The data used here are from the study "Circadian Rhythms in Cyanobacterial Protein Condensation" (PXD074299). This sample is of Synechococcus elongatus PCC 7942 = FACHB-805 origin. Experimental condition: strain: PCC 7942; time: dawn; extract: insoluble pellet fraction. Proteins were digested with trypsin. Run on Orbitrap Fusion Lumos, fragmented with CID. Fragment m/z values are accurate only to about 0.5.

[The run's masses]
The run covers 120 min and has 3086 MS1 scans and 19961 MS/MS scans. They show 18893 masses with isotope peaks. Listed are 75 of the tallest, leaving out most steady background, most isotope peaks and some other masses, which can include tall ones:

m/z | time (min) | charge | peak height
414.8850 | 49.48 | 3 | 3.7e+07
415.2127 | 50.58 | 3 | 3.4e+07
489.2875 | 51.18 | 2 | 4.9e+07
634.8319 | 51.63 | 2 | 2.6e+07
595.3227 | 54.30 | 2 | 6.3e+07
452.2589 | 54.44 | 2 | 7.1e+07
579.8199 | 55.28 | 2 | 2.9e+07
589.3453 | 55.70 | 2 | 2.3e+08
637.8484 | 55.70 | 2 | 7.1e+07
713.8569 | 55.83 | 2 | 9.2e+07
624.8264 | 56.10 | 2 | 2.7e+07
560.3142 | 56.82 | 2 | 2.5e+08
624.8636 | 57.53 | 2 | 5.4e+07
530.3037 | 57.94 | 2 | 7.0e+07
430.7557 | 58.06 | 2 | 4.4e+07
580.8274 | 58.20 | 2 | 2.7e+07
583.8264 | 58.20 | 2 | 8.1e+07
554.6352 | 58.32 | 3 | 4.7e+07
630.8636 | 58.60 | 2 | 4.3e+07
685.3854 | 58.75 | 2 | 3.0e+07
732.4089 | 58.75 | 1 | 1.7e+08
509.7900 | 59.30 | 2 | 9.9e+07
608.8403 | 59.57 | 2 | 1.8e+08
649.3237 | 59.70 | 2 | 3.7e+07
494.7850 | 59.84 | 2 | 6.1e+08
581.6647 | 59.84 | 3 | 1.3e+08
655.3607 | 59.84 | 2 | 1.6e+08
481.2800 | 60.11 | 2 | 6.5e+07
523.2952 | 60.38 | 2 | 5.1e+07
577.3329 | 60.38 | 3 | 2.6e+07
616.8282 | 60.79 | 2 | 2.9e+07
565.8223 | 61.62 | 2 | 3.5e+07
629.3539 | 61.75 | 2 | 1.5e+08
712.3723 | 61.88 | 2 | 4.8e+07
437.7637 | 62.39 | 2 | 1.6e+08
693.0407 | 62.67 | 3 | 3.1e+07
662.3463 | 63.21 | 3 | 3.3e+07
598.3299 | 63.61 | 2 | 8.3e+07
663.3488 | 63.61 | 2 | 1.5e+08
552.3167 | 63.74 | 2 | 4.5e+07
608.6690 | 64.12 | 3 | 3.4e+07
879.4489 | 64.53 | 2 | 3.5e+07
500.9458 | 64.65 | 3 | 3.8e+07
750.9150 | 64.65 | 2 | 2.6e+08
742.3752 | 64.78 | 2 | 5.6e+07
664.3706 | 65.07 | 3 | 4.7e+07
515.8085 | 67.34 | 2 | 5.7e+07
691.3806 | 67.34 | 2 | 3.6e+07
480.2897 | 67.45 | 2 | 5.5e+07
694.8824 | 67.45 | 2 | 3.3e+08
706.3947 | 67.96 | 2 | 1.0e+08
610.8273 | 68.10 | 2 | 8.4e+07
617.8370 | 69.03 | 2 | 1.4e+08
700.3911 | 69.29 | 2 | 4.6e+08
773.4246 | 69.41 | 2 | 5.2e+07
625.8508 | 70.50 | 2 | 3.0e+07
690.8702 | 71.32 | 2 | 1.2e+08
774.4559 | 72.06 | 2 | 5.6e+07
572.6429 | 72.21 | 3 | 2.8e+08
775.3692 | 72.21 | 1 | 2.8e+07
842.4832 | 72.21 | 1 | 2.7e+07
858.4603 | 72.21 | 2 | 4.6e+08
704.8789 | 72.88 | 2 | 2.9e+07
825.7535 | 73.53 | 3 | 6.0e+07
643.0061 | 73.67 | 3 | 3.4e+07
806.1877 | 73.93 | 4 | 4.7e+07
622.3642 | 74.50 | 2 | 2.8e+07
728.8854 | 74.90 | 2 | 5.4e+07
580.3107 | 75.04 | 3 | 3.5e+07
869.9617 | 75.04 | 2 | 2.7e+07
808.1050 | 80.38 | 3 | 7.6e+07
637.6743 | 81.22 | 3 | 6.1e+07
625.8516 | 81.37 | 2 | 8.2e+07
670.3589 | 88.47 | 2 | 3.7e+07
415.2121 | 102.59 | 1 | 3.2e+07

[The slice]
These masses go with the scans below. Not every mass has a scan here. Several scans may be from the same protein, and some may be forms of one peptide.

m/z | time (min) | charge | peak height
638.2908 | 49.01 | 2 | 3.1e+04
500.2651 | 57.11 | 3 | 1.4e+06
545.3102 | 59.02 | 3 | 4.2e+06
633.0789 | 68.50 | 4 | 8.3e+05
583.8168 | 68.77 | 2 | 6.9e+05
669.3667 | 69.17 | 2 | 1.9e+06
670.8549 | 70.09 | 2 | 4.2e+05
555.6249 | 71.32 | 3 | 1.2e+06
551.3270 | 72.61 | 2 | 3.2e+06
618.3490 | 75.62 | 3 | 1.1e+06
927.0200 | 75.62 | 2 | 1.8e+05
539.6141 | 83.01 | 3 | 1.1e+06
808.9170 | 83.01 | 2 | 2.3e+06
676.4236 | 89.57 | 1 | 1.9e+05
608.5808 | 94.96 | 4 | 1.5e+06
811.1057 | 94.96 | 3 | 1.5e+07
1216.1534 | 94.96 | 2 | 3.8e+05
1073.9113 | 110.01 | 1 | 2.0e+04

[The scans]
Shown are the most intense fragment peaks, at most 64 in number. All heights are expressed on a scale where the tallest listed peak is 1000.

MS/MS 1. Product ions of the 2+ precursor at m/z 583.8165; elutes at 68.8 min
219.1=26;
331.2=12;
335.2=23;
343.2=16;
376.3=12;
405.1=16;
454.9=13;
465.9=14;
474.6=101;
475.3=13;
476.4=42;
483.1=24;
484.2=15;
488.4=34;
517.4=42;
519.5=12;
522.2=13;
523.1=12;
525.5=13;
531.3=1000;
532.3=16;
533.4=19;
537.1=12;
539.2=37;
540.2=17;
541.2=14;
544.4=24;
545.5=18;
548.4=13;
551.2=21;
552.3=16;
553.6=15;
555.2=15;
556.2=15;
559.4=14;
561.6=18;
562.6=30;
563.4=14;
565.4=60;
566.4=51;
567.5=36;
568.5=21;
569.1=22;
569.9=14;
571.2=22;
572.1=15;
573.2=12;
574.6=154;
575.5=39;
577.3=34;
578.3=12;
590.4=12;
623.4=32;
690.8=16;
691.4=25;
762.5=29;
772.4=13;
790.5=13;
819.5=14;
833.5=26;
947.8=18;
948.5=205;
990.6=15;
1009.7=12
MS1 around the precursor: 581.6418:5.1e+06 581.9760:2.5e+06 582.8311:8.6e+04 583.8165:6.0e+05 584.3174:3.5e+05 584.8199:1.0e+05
Leading candidate: (tmt)-FVTGQGEIS
Match probability: 99%
From: Photosystem II extrinsic protein O (psbO, P11472)
Peak annotations:
- y2, 219.1
- y7, 691.4
- b2, 476.4
- b3, 577.3
- b5, 762.5
- b7, 948.5
- parent-18^2, 574.6
- b3 13C, 578.3

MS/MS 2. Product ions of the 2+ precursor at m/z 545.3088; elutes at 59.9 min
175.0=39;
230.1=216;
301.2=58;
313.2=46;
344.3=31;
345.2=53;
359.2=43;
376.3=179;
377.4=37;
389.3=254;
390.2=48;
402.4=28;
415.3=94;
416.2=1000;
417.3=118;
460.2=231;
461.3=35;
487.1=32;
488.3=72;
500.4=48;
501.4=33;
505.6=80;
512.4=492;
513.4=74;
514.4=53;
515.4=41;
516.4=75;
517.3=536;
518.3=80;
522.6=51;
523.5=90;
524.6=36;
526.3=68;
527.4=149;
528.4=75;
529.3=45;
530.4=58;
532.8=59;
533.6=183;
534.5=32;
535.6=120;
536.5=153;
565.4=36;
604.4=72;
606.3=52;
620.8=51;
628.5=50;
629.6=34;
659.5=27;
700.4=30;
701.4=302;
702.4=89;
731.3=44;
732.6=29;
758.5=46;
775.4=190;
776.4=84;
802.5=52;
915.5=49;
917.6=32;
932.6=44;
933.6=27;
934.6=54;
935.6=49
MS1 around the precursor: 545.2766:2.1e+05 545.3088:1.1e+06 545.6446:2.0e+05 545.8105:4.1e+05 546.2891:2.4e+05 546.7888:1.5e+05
Leading candidate: (tmt)-C(cam)RQAGIR
Match probability: 35%
From: Calcium-transporting ATPase (pacL, P37278), if the peptide is right
Peak annotations:
- y1, 175.0
- y3, 345.2
- y4, 416.2
- y6, 700.4
- b5, 802.5
- b6, 915.5
- y5-17, 527.4
- parent-18^2, 536.5
- y4 13C, 417.3

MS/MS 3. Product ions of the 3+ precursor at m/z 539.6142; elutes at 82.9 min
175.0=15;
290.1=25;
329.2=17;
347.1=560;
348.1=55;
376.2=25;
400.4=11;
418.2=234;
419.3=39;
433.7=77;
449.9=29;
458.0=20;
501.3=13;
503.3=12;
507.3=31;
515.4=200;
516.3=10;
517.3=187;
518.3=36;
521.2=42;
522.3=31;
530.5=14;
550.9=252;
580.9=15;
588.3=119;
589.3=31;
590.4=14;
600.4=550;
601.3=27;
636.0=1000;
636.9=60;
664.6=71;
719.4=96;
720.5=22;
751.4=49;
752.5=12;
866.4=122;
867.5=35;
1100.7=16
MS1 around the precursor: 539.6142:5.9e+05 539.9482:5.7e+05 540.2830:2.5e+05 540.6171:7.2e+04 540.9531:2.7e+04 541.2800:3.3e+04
Leading candidate: (tmt)-AAFAEFYAVAGDR
Match probability: 99%
From: Creatininase (Synpcc7942_0665, Q31QH2)
Peak annotations:
- y2, 290.1
- y3, 347.1
- y4, 418.2
- y5, 517.3
- y6, 588.3
- y7, 751.4
- y7^2, 376.2
- y8^2, 449.9
- b5, 719.4
- b6, 866.4
- b6^2, 433.7
- b7^2, 515.4
- b8^2, 550.9
- b9^2, 600.4
- b10^2, 636.0
- b11^2, 664.6
- y4 13C, 419.3
- y5 13C, 518.3
- y6 13C, 589.3
- b5 13C, 720.5
- y7 13C, 752.5
- b6 13C, 867.5

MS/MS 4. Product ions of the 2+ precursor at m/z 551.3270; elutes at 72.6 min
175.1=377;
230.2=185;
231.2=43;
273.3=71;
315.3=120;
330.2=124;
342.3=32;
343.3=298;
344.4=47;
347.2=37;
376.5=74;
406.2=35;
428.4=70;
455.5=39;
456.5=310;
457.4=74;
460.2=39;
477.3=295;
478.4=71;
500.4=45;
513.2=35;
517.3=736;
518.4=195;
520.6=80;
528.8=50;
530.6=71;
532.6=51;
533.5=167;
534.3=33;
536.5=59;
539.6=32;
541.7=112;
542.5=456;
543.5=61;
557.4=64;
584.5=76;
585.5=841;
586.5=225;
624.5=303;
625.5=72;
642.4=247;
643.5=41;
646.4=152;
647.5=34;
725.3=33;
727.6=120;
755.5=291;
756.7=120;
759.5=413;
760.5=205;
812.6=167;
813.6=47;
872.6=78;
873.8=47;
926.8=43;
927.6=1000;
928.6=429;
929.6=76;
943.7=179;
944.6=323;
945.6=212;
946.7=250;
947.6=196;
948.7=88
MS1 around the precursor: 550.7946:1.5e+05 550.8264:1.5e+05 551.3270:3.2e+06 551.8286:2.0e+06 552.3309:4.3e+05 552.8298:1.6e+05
Leading candidate: (tmt)-LLEGLGDR
Match probability: 99%
From: DUF1350 domain-containing protein (Synpcc7942_1022, Q31PG7)
Peak annotations:
- y1, 175.1
- y3, 347.2
- y4, 460.2
- y5, 517.3
- y6, 646.4
- y7, 759.5
- b1, 343.3
- b2, 456.5
- b3, 585.5
- b4, 642.4
- b5, 755.5
- b6, 812.6
- b7, 927.6
- y2-17, 273.3
- y3-17, 330.2
- y5-17, 500.4
- b4-18, 624.5
- a1, 315.3
- a2, 428.4
- a3, 557.4
- parent-18^2, 542.5
- b2 13C, 457.4
- y5 13C, 518.4
- b3 13C, 586.5
- b4-18 13C, 625.5
- b4 13C, 643.5
- y6 13C, 647.5
- b5 13C, 756.7
- y7 13C, 760.5
- b6 13C, 813.6
- b7 13C, 928.6

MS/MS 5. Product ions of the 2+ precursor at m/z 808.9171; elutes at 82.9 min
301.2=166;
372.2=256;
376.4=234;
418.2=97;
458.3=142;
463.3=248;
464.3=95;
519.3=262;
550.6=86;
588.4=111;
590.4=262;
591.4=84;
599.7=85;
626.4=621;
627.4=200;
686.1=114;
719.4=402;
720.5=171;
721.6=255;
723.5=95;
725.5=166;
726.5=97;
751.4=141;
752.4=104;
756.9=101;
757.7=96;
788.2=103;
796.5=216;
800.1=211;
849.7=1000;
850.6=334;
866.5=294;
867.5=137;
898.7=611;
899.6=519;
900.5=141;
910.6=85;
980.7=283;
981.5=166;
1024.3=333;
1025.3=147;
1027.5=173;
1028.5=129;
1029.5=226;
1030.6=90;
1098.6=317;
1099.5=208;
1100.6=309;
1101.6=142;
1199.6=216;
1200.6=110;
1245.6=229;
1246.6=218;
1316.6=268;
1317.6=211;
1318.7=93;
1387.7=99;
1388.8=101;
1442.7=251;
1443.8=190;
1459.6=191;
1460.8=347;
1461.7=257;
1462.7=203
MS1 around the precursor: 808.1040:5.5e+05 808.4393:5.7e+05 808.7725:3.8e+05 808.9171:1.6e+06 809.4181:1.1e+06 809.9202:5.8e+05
Same neutral mass as scan 3, in a different charge state and at about the same time. The peaks in common include scan 3's b5, b6, y4, y6, y7 and y7^2.
Leading candidate: (tmt)-AAFAEFYAVAGDR
Match probability: 99%
From: Creatininase (Synpcc7942_0665, Q31QH2)
Peak annotations:
- y4, 418.2
- y6, 588.4
- y7, 751.4
- y7^2, 376.4
- y8, 898.7
- y9, 1027.5
- y10, 1098.6
- y11, 1245.6
- y12, 1316.6
- b1, 301.2
- b2, 372.2
- b3, 519.3
- b4, 590.4
- b5, 719.4
- b6, 866.5
- b7, 1029.5
- b8, 1100.6
- b9, 1199.6
- b12, 1442.7
- parent-18^2, 800.1
- b4 13C, 591.4
- b5 13C, 720.5
- b6 13C, 867.5
- y9 13C, 1028.5
- b7 13C, 1030.6
- y10 13C, 1099.5
- b8 13C, 1101.6
- b9 13C, 1200.6
- y11 13C, 1246.6
- y12 13C, 1317.6
- b12 13C, 1443.8

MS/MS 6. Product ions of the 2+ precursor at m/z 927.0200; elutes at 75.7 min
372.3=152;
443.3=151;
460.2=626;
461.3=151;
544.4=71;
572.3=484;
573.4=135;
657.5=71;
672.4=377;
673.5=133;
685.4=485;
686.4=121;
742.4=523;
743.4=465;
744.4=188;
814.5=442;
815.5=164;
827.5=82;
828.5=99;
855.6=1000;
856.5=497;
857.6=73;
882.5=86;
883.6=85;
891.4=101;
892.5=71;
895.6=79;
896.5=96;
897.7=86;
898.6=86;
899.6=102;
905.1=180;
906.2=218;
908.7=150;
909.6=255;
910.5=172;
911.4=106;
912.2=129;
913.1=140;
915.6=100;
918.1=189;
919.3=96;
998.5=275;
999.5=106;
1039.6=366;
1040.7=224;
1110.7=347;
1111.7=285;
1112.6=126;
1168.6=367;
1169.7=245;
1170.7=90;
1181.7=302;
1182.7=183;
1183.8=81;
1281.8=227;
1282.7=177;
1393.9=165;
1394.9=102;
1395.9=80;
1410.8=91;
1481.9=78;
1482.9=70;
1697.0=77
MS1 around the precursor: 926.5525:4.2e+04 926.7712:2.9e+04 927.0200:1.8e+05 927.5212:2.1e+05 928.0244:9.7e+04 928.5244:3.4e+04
Leading candidate: (tmt)-AAAELGLAIAAPDTSPR
Match probability: 99%
From: S-formylglutathione hydrolase (Synpcc7942_0458, Q31R29)
Peak annotations:
- y4, 460.2
- y6, 672.4
- y7, 743.4
- y8, 814.5
- y10, 998.5
- y12, 1168.6
- y13, 1281.8
- y14, 1410.8
- y15, 1481.9
- b2, 372.3
- b3, 443.3
- b4, 572.3
- b5, 685.4
- b6, 742.4
- b7, 855.6
- b9, 1039.6
- b10, 1110.7
- b11, 1181.7
- b13, 1393.9
- b8-18, 908.7
- a4, 544.4
- a5, 657.5
- a7, 827.5
- a8, 898.6
- y9-18 or b8-17, 909.6
- parent-18^2, 918.1
- y4 13C, 461.3
- b4 13C, 573.4
- y6 13C, 673.5
- b5 13C, 686.4
- y7 13C, 744.4
- y8 13C, 815.5
- b7 13C, 856.5
- y10 13C, 999.5
- b9 13C, 1040.7
- y12 13C, 1169.7
- b11 13C, 1182.7
- y13 13C, 1282.7
- b13 13C, 1394.9
- y15 13C, 1482.9

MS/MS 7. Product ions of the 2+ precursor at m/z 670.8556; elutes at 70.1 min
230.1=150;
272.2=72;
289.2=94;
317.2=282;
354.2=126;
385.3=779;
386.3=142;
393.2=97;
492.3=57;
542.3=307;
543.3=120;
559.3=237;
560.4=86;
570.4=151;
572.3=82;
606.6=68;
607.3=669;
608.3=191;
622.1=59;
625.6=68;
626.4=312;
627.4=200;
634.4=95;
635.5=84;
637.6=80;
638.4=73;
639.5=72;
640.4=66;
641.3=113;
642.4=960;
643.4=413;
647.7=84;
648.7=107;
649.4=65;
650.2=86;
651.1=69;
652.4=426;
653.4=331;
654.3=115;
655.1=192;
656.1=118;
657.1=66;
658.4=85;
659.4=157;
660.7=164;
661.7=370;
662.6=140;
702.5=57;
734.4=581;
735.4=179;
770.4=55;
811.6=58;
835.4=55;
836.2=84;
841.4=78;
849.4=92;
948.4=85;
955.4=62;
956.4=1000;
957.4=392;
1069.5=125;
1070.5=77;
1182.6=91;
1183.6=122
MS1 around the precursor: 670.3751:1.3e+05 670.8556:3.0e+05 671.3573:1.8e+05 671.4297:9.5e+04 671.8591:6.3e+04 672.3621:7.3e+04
Leading candidate: (tmt)-YVDYADLPR
Match probability: 99%
From: Probable glycosyltransferase (Synpcc7942_2028, Q31LL1)
Peak annotations:
- y2, 272.2
- y3, 385.3
- y6, 734.4
- y7, 849.4
- y8, 948.4
- b1, 393.2
- b2, 492.3
- b3, 607.3
- b4, 770.4
- b5, 841.4
- b6, 956.4
- b7, 1069.5
- parent-18^2, 661.7
- y3 13C, 386.3
- b3 13C, 608.3
- y6 13C, 735.4
- b6 13C, 957.4
- b7 13C, 1070.5

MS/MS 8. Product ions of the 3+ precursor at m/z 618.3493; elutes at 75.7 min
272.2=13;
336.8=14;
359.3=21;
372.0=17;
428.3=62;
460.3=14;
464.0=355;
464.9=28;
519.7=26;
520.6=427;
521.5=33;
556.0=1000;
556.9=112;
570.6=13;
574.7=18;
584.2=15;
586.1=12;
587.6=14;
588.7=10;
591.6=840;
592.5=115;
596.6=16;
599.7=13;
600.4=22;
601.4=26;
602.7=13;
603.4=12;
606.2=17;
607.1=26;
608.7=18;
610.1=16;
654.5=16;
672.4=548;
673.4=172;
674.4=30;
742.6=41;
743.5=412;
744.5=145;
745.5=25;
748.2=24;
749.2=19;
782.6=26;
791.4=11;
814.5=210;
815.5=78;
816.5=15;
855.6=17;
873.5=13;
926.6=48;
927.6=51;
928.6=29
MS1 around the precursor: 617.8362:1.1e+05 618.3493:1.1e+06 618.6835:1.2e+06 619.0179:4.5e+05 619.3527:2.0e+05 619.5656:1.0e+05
Same neutral mass as scan 6, at another charge and at about the same time. The peaks in common include that scan's b6, y6, y7 and y8.
Leading candidate: (tmt)-AAAELGLAIAAPDTSPR
Match probability: 99%
From: S-formylglutathione hydrolase (Synpcc7942_0458, Q31R29)
Peak annotations:
- y3, 359.3
- y6, 672.4
- y7, 743.5
- y8, 814.5
- y9, 927.6
- b6, 742.6
- b8, 926.6
- b8^2, 464.0
- b9^2, 520.6
- b10^2, 556.0
- b11^2, 591.6
- b14^2, 748.2
- b15-18^2, 782.6
- y6 13C, 673.4
- y7 13C, 744.5
- y8 13C, 815.5
- y9 13C, 928.6

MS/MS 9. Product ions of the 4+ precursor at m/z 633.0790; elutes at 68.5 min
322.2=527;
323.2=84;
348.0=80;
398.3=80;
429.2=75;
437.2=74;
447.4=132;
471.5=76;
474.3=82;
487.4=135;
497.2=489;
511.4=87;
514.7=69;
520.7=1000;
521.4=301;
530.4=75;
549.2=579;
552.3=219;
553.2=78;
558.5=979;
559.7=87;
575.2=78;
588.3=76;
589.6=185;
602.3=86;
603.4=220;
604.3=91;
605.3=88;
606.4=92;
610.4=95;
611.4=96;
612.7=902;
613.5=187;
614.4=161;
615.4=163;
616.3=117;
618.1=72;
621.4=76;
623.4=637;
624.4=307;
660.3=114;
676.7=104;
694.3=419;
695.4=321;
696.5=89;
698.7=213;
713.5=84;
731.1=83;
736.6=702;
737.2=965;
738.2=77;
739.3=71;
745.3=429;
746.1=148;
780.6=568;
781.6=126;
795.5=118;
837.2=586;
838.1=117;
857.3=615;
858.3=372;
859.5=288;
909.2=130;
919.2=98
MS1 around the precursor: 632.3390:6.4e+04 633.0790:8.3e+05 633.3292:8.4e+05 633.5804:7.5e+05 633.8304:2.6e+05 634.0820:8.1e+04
Leading candidate: (tmt)-TAPLTVEVHSSHAIYAADDFR
Match probability: 99%
From: Creatininase (Synpcc7942_0665, Q31QH2)
Peak annotations:
- y2, 322.2
- y3, 437.2
- y4, 552.3
- y5, 623.4
- y6, 694.3
- y7, 857.3
- y7^2, 429.2
- y9^2, 521.4
- y16^2, 909.2
- b5, 713.5
- b13^2, 780.6
- b14^2, 837.2
- b14^3, 558.5
- b15^3, 612.7
- b12^3 or y13^3, 497.2
- b9^2 or y10^2, 589.6
- b11^2 or y12^2, 676.7
- y13^2 or b12^2, 745.3
- y4 13C, 553.2
- y5 13C, 624.4
- y7 13C, 858.3

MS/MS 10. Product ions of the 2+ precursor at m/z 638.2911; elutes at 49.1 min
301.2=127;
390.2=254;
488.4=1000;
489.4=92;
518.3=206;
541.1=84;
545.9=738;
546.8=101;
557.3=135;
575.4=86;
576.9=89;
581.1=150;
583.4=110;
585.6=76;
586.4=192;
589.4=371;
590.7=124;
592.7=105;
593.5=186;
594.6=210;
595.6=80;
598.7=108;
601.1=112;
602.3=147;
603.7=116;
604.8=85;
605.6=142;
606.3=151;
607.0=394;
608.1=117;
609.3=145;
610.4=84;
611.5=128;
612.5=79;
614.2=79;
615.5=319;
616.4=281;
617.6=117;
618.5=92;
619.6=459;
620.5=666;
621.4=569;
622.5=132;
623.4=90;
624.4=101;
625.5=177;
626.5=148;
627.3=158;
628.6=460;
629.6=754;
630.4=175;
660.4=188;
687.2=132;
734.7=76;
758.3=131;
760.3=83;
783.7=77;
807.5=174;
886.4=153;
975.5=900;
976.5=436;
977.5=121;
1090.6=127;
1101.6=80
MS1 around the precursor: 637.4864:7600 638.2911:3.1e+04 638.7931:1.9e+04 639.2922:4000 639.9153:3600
Leading candidate: NADPAM(ox)AAQSQR
Match probability: 98%
From: Uncharacterized protein (Synpcc7942_0519, Q31QW8)
Peak annotations:
- y3, 390.2
- y4, 518.3
- y5, 589.4
- y6, 660.4
- y7, 807.5
- y9, 975.5
- y9^2, 488.4
- y10, 1090.6
- y10^2, 545.9
- b3, 301.2
- b8, 758.3
- b9, 886.4
- b11, 1101.6
- parent-18^2, 629.6
- y9 13C, 976.5

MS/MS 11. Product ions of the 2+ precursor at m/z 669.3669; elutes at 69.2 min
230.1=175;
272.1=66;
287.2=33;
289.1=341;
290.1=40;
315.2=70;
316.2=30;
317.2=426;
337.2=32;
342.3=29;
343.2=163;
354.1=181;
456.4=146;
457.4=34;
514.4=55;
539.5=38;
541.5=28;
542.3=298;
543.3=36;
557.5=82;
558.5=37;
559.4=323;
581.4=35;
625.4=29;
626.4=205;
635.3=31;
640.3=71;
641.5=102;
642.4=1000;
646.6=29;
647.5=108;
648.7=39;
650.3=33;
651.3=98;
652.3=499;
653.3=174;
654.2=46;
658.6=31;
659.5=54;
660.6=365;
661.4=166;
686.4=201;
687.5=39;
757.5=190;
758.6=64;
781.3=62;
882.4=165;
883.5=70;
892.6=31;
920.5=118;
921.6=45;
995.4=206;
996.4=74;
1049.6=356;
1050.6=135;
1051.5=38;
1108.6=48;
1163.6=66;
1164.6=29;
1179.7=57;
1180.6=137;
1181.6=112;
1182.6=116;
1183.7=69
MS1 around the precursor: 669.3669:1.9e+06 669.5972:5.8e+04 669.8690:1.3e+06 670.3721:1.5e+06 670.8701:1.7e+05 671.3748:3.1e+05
Leading candidate: (tmt)-LLTEAYENR
Match probability: 99%
From: Magnesium-chelatase subunit ChlD (chlD, O07345)
Peak annotations:
- y2, 289.1
- y4, 581.4
- y5, 652.3
- y6, 781.3
- y7, 882.4
- y8, 995.4
- b1, 343.2
- b2, 456.4
- b3, 557.5
- b4, 686.4
- b5, 757.5
- b6, 920.5
- b7, 1049.6
- b8, 1163.6
- y2-17, 272.1
- y5-17, 635.3
- b3-18, 539.5
- a1, 315.2
- a6, 892.6
- parent-18^2, 660.6
- b2 13C, 457.4
- b3 13C, 558.5
- y5 13C, 653.3
- b4 13C, 687.5
- b5 13C, 758.6
- y7 13C, 883.5
- b6 13C, 921.6
- y8 13C, 996.4
- b7 13C, 1050.6
- b8 13C, 1164.6

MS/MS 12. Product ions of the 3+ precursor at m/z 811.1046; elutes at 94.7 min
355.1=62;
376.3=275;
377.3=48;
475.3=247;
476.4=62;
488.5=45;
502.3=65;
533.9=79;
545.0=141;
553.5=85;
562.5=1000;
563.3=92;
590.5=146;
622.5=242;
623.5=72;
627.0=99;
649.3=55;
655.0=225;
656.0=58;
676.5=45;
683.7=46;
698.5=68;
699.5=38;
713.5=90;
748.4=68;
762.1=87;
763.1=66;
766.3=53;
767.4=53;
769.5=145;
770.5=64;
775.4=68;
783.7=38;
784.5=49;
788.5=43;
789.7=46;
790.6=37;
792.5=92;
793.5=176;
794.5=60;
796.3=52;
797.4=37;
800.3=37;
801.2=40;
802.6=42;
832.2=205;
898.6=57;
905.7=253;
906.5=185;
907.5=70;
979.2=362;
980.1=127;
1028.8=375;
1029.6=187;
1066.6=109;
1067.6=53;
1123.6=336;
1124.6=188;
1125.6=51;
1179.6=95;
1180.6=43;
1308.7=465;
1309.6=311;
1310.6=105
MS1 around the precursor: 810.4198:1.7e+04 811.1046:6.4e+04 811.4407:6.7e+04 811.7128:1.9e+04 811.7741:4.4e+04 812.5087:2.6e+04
Leading candidate: (tmt)-YALTDLC(cam)LEPQEFFVK(tmt)
Match probability: 99%
From: Photosystem II extrinsic protein O (psbO, P11472)
Peak annotations:
- y1, 376.3
- y2, 475.3
- y3, 622.5
- y4, 769.5
- y5, 898.6
- y7, 1123.6
- y7^2, 562.5
- y8^2, 627.0
- b5, 793.5
- b7, 1066.6
- b8, 1179.6
- b8^2, 590.5
- b9, 1308.7
- b9^2, 655.0
- b12^2, 832.2
- b13^2, 905.7
- b14^2, 979.2
- b15^2, 1028.8
- b5-18, 775.4
- y1 13C, 377.3
- y2 13C, 476.4
- y3 13C, 623.5
- y4 13C, 770.5
- b5 13C, 794.5
- b7 13C, 1067.6
- y7 13C, 1124.6
- b8 13C, 1180.6
- b9 13C, 1309.6

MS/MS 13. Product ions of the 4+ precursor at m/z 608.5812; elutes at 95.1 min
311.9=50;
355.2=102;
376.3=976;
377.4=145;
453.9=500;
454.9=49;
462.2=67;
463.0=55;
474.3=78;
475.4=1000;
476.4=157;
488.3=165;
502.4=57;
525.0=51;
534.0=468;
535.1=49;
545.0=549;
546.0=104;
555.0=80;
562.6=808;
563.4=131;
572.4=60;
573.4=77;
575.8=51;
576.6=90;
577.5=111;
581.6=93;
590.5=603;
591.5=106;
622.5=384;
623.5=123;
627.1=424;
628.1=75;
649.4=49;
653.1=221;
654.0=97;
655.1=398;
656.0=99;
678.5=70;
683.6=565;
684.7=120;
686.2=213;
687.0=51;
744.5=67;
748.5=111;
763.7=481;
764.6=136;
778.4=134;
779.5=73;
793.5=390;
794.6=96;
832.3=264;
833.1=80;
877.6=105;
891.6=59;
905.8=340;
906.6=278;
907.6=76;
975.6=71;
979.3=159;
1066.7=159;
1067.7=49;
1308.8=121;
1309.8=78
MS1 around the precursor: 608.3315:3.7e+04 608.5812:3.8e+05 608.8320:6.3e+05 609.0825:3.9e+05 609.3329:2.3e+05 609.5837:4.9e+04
Same neutral mass as scan 12, in a different charge state and at about the same time. Recurring here: that scan's b12^2, b13^2, b14^2, y1, y2, y3, y7^2 and y8^2.
Leading candidate: (tmt)-YALTDLC(cam)LEPQEFFVK(tmt)
Match probability: 99%
From: Photosystem II extrinsic protein O (psbO, P11472)
Peak annotations:
- y1, 376.3
- y2, 475.4
- y3, 622.5
- y3^2, 311.9
- y7^2, 562.6
- y8^2, 627.1
- y9^2, 683.6
- y10^2, 763.7
- y12^2, 877.6
- b3, 577.5
- b4, 678.5
- b5, 793.5
- b6^2, 453.9
- b7, 1066.7
- b7^2, 534.0
- b8^2, 590.5
- b9, 1308.8
- b9^2, 655.1
- b12^2, 832.3
- b13^2, 905.8
- b14^2, 979.3
- y14-18^2, 975.6
- b8-18^2, 581.6
- y1 13C, 377.4
- y2 13C, 476.4
- y3 13C, 623.5
- b5 13C, 794.6
- b7 13C, 1067.7
- b9 13C, 1309.8

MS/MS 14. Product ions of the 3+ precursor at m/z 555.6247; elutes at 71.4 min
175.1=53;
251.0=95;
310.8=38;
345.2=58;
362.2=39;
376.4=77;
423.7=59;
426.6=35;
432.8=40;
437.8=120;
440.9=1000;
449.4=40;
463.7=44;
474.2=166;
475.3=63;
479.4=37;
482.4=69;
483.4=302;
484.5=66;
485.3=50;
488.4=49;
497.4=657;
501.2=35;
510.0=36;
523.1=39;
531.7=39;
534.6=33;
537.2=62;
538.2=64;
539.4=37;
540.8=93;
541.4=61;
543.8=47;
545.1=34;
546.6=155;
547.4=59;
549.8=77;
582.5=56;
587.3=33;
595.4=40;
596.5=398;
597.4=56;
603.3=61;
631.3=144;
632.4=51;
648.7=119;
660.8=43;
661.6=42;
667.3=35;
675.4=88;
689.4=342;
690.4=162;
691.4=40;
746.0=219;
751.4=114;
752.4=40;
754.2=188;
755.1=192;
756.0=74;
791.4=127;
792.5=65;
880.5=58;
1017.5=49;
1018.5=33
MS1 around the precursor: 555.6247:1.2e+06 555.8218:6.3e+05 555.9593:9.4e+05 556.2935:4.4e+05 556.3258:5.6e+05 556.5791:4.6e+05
Leading candidate: (tmt)-DRFPETSEWLR
Match probability: 99%
From: DUF1350 domain-containing protein (Synpcc7942_1022, Q31PG7)
Peak annotations:
- y1, 175.1
- y3, 474.2
- y4, 603.3
- y6, 791.4
- y8, 1017.5
- y10^3, 440.9
- b1, 345.2
- b2, 501.2
- b2^2, 251.0
- b5^2, 437.8
- b6^2, 488.4
- b8^2, 596.5
- b9^2, 689.4
- b10^2, 746.0
- b2-18, 483.4
- b3-17, 631.3
- y3 13C, 475.3
- b2-18 13C, 484.5
- b3-17 13C, 632.4
- y6 13C, 792.5
- y8 13C, 1018.5

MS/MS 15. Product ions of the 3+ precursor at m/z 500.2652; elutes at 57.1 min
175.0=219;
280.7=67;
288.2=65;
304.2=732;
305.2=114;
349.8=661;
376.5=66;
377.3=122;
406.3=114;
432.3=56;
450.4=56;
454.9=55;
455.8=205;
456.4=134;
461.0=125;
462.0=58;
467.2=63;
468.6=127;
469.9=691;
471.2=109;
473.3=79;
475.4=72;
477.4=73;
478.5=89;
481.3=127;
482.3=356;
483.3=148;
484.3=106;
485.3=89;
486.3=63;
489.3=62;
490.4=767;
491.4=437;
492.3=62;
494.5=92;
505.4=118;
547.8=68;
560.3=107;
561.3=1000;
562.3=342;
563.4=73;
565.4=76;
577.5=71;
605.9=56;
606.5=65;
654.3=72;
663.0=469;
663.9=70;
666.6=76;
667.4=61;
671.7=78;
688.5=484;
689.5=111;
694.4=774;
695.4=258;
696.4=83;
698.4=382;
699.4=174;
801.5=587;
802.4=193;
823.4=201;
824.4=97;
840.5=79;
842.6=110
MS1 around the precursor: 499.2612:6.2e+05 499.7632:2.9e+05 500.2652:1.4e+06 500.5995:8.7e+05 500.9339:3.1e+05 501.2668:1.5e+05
Leading candidate: (tmt)-DSAGQIHALSDR
Match probability: 99%
From: Rieske domain-containing protein (Synpcc7942_2035, Q31LK4)
Peak annotations:
- y3, 377.3
- y4, 490.4
- y5, 561.3
- y6, 698.4
- y6^2, 349.8
- y7^2, 406.3
- b2, 432.3
- b4, 560.3
- b5, 688.5
- b6, 801.5
- b7^2, 469.9
- b8^2, 505.4
- b11^2, 663.0
- y4-17, 473.3
- a3, 475.4
- parent-18^3, 494.5
- y5 13C, 562.3
- b5 13C, 689.5
- y6 13C, 699.4
- b6 13C, 802.4

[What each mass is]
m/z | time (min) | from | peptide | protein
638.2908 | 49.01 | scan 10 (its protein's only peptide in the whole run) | NADPAM(ox)AAQSQR | Uncharacterized protein (Q31QW8) (rests on one peptide)
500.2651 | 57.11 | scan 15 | (tmt)-DSAGQIHALSDR | Rieske domain-containing protein (Q31LK4)
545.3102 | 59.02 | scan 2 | (tmt)-C(cam)RQAGIR (only a guess) | pacL, if the peptide is right
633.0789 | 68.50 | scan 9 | (tmt)-TAPLTVEVHSSHAIYAADDFR | Creatininase (Q31QH2)
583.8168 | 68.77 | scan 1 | (tmt)-FVTGQGEIS | psbO
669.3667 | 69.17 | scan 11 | (tmt)-LLTEAYENR | chlD
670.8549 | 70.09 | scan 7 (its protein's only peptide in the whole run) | (tmt)-YVDYADLPR | Probable glycosyltransferase (Q31LL1) (rests on one peptide)
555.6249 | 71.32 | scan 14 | (tmt)-DRFPETSEWLR | DUF1350 domain-containing protein (Q31PG7)
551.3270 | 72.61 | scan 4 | (tmt)-LLEGLGDR | DUF1350 domain-containing protein (Q31PG7)
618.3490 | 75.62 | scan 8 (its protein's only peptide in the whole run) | (tmt)-AAAELGLAIAAPDTSPR | S-formylglutathione hydrolase (Q31R29) (rests on one peptide)
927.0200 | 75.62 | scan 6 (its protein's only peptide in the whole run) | (tmt)-AAAELGLAIAAPDTSPR | S-formylglutathione hydrolase (Q31R29) (rests on one peptide)
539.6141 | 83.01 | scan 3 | (tmt)-AAFAEFYAVAGDR | Creatininase (Q31QH2)
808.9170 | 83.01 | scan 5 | (tmt)-AAFAEFYAVAGDR | Creatininase (Q31QH2)
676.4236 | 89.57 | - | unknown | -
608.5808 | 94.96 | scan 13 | (tmt)-YALTDLC(cam)LEPQEFFVK(tmt) | psbO
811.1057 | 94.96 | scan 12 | (tmt)-YALTDLC(cam)LEPQEFFVK(tmt) | psbO
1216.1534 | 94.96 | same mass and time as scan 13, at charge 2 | (tmt)-YALTDLC(cam)LEPQEFFVK(tmt) | psbO
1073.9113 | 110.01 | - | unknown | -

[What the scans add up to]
- Scans 1, 12 and 13: 2 peptides of Photosystem II extrinsic protein O (psbO, P11472). These scans cover residues 66-81 and 219-227 of its 277 residues.
- Scans 3, 5 and 9: 2 peptides of Creatininase (Synpcc7942_0665, Q31QH2). These scans cover residues 119-131 and 186-206 of its 248 residues.
- Scans 4 and 14: 2 peptides of DUF1350 domain-containing protein (Synpcc7942_1022, Q31PG7). These scans cover residues 43-50 and 193-203 of its 262 residues.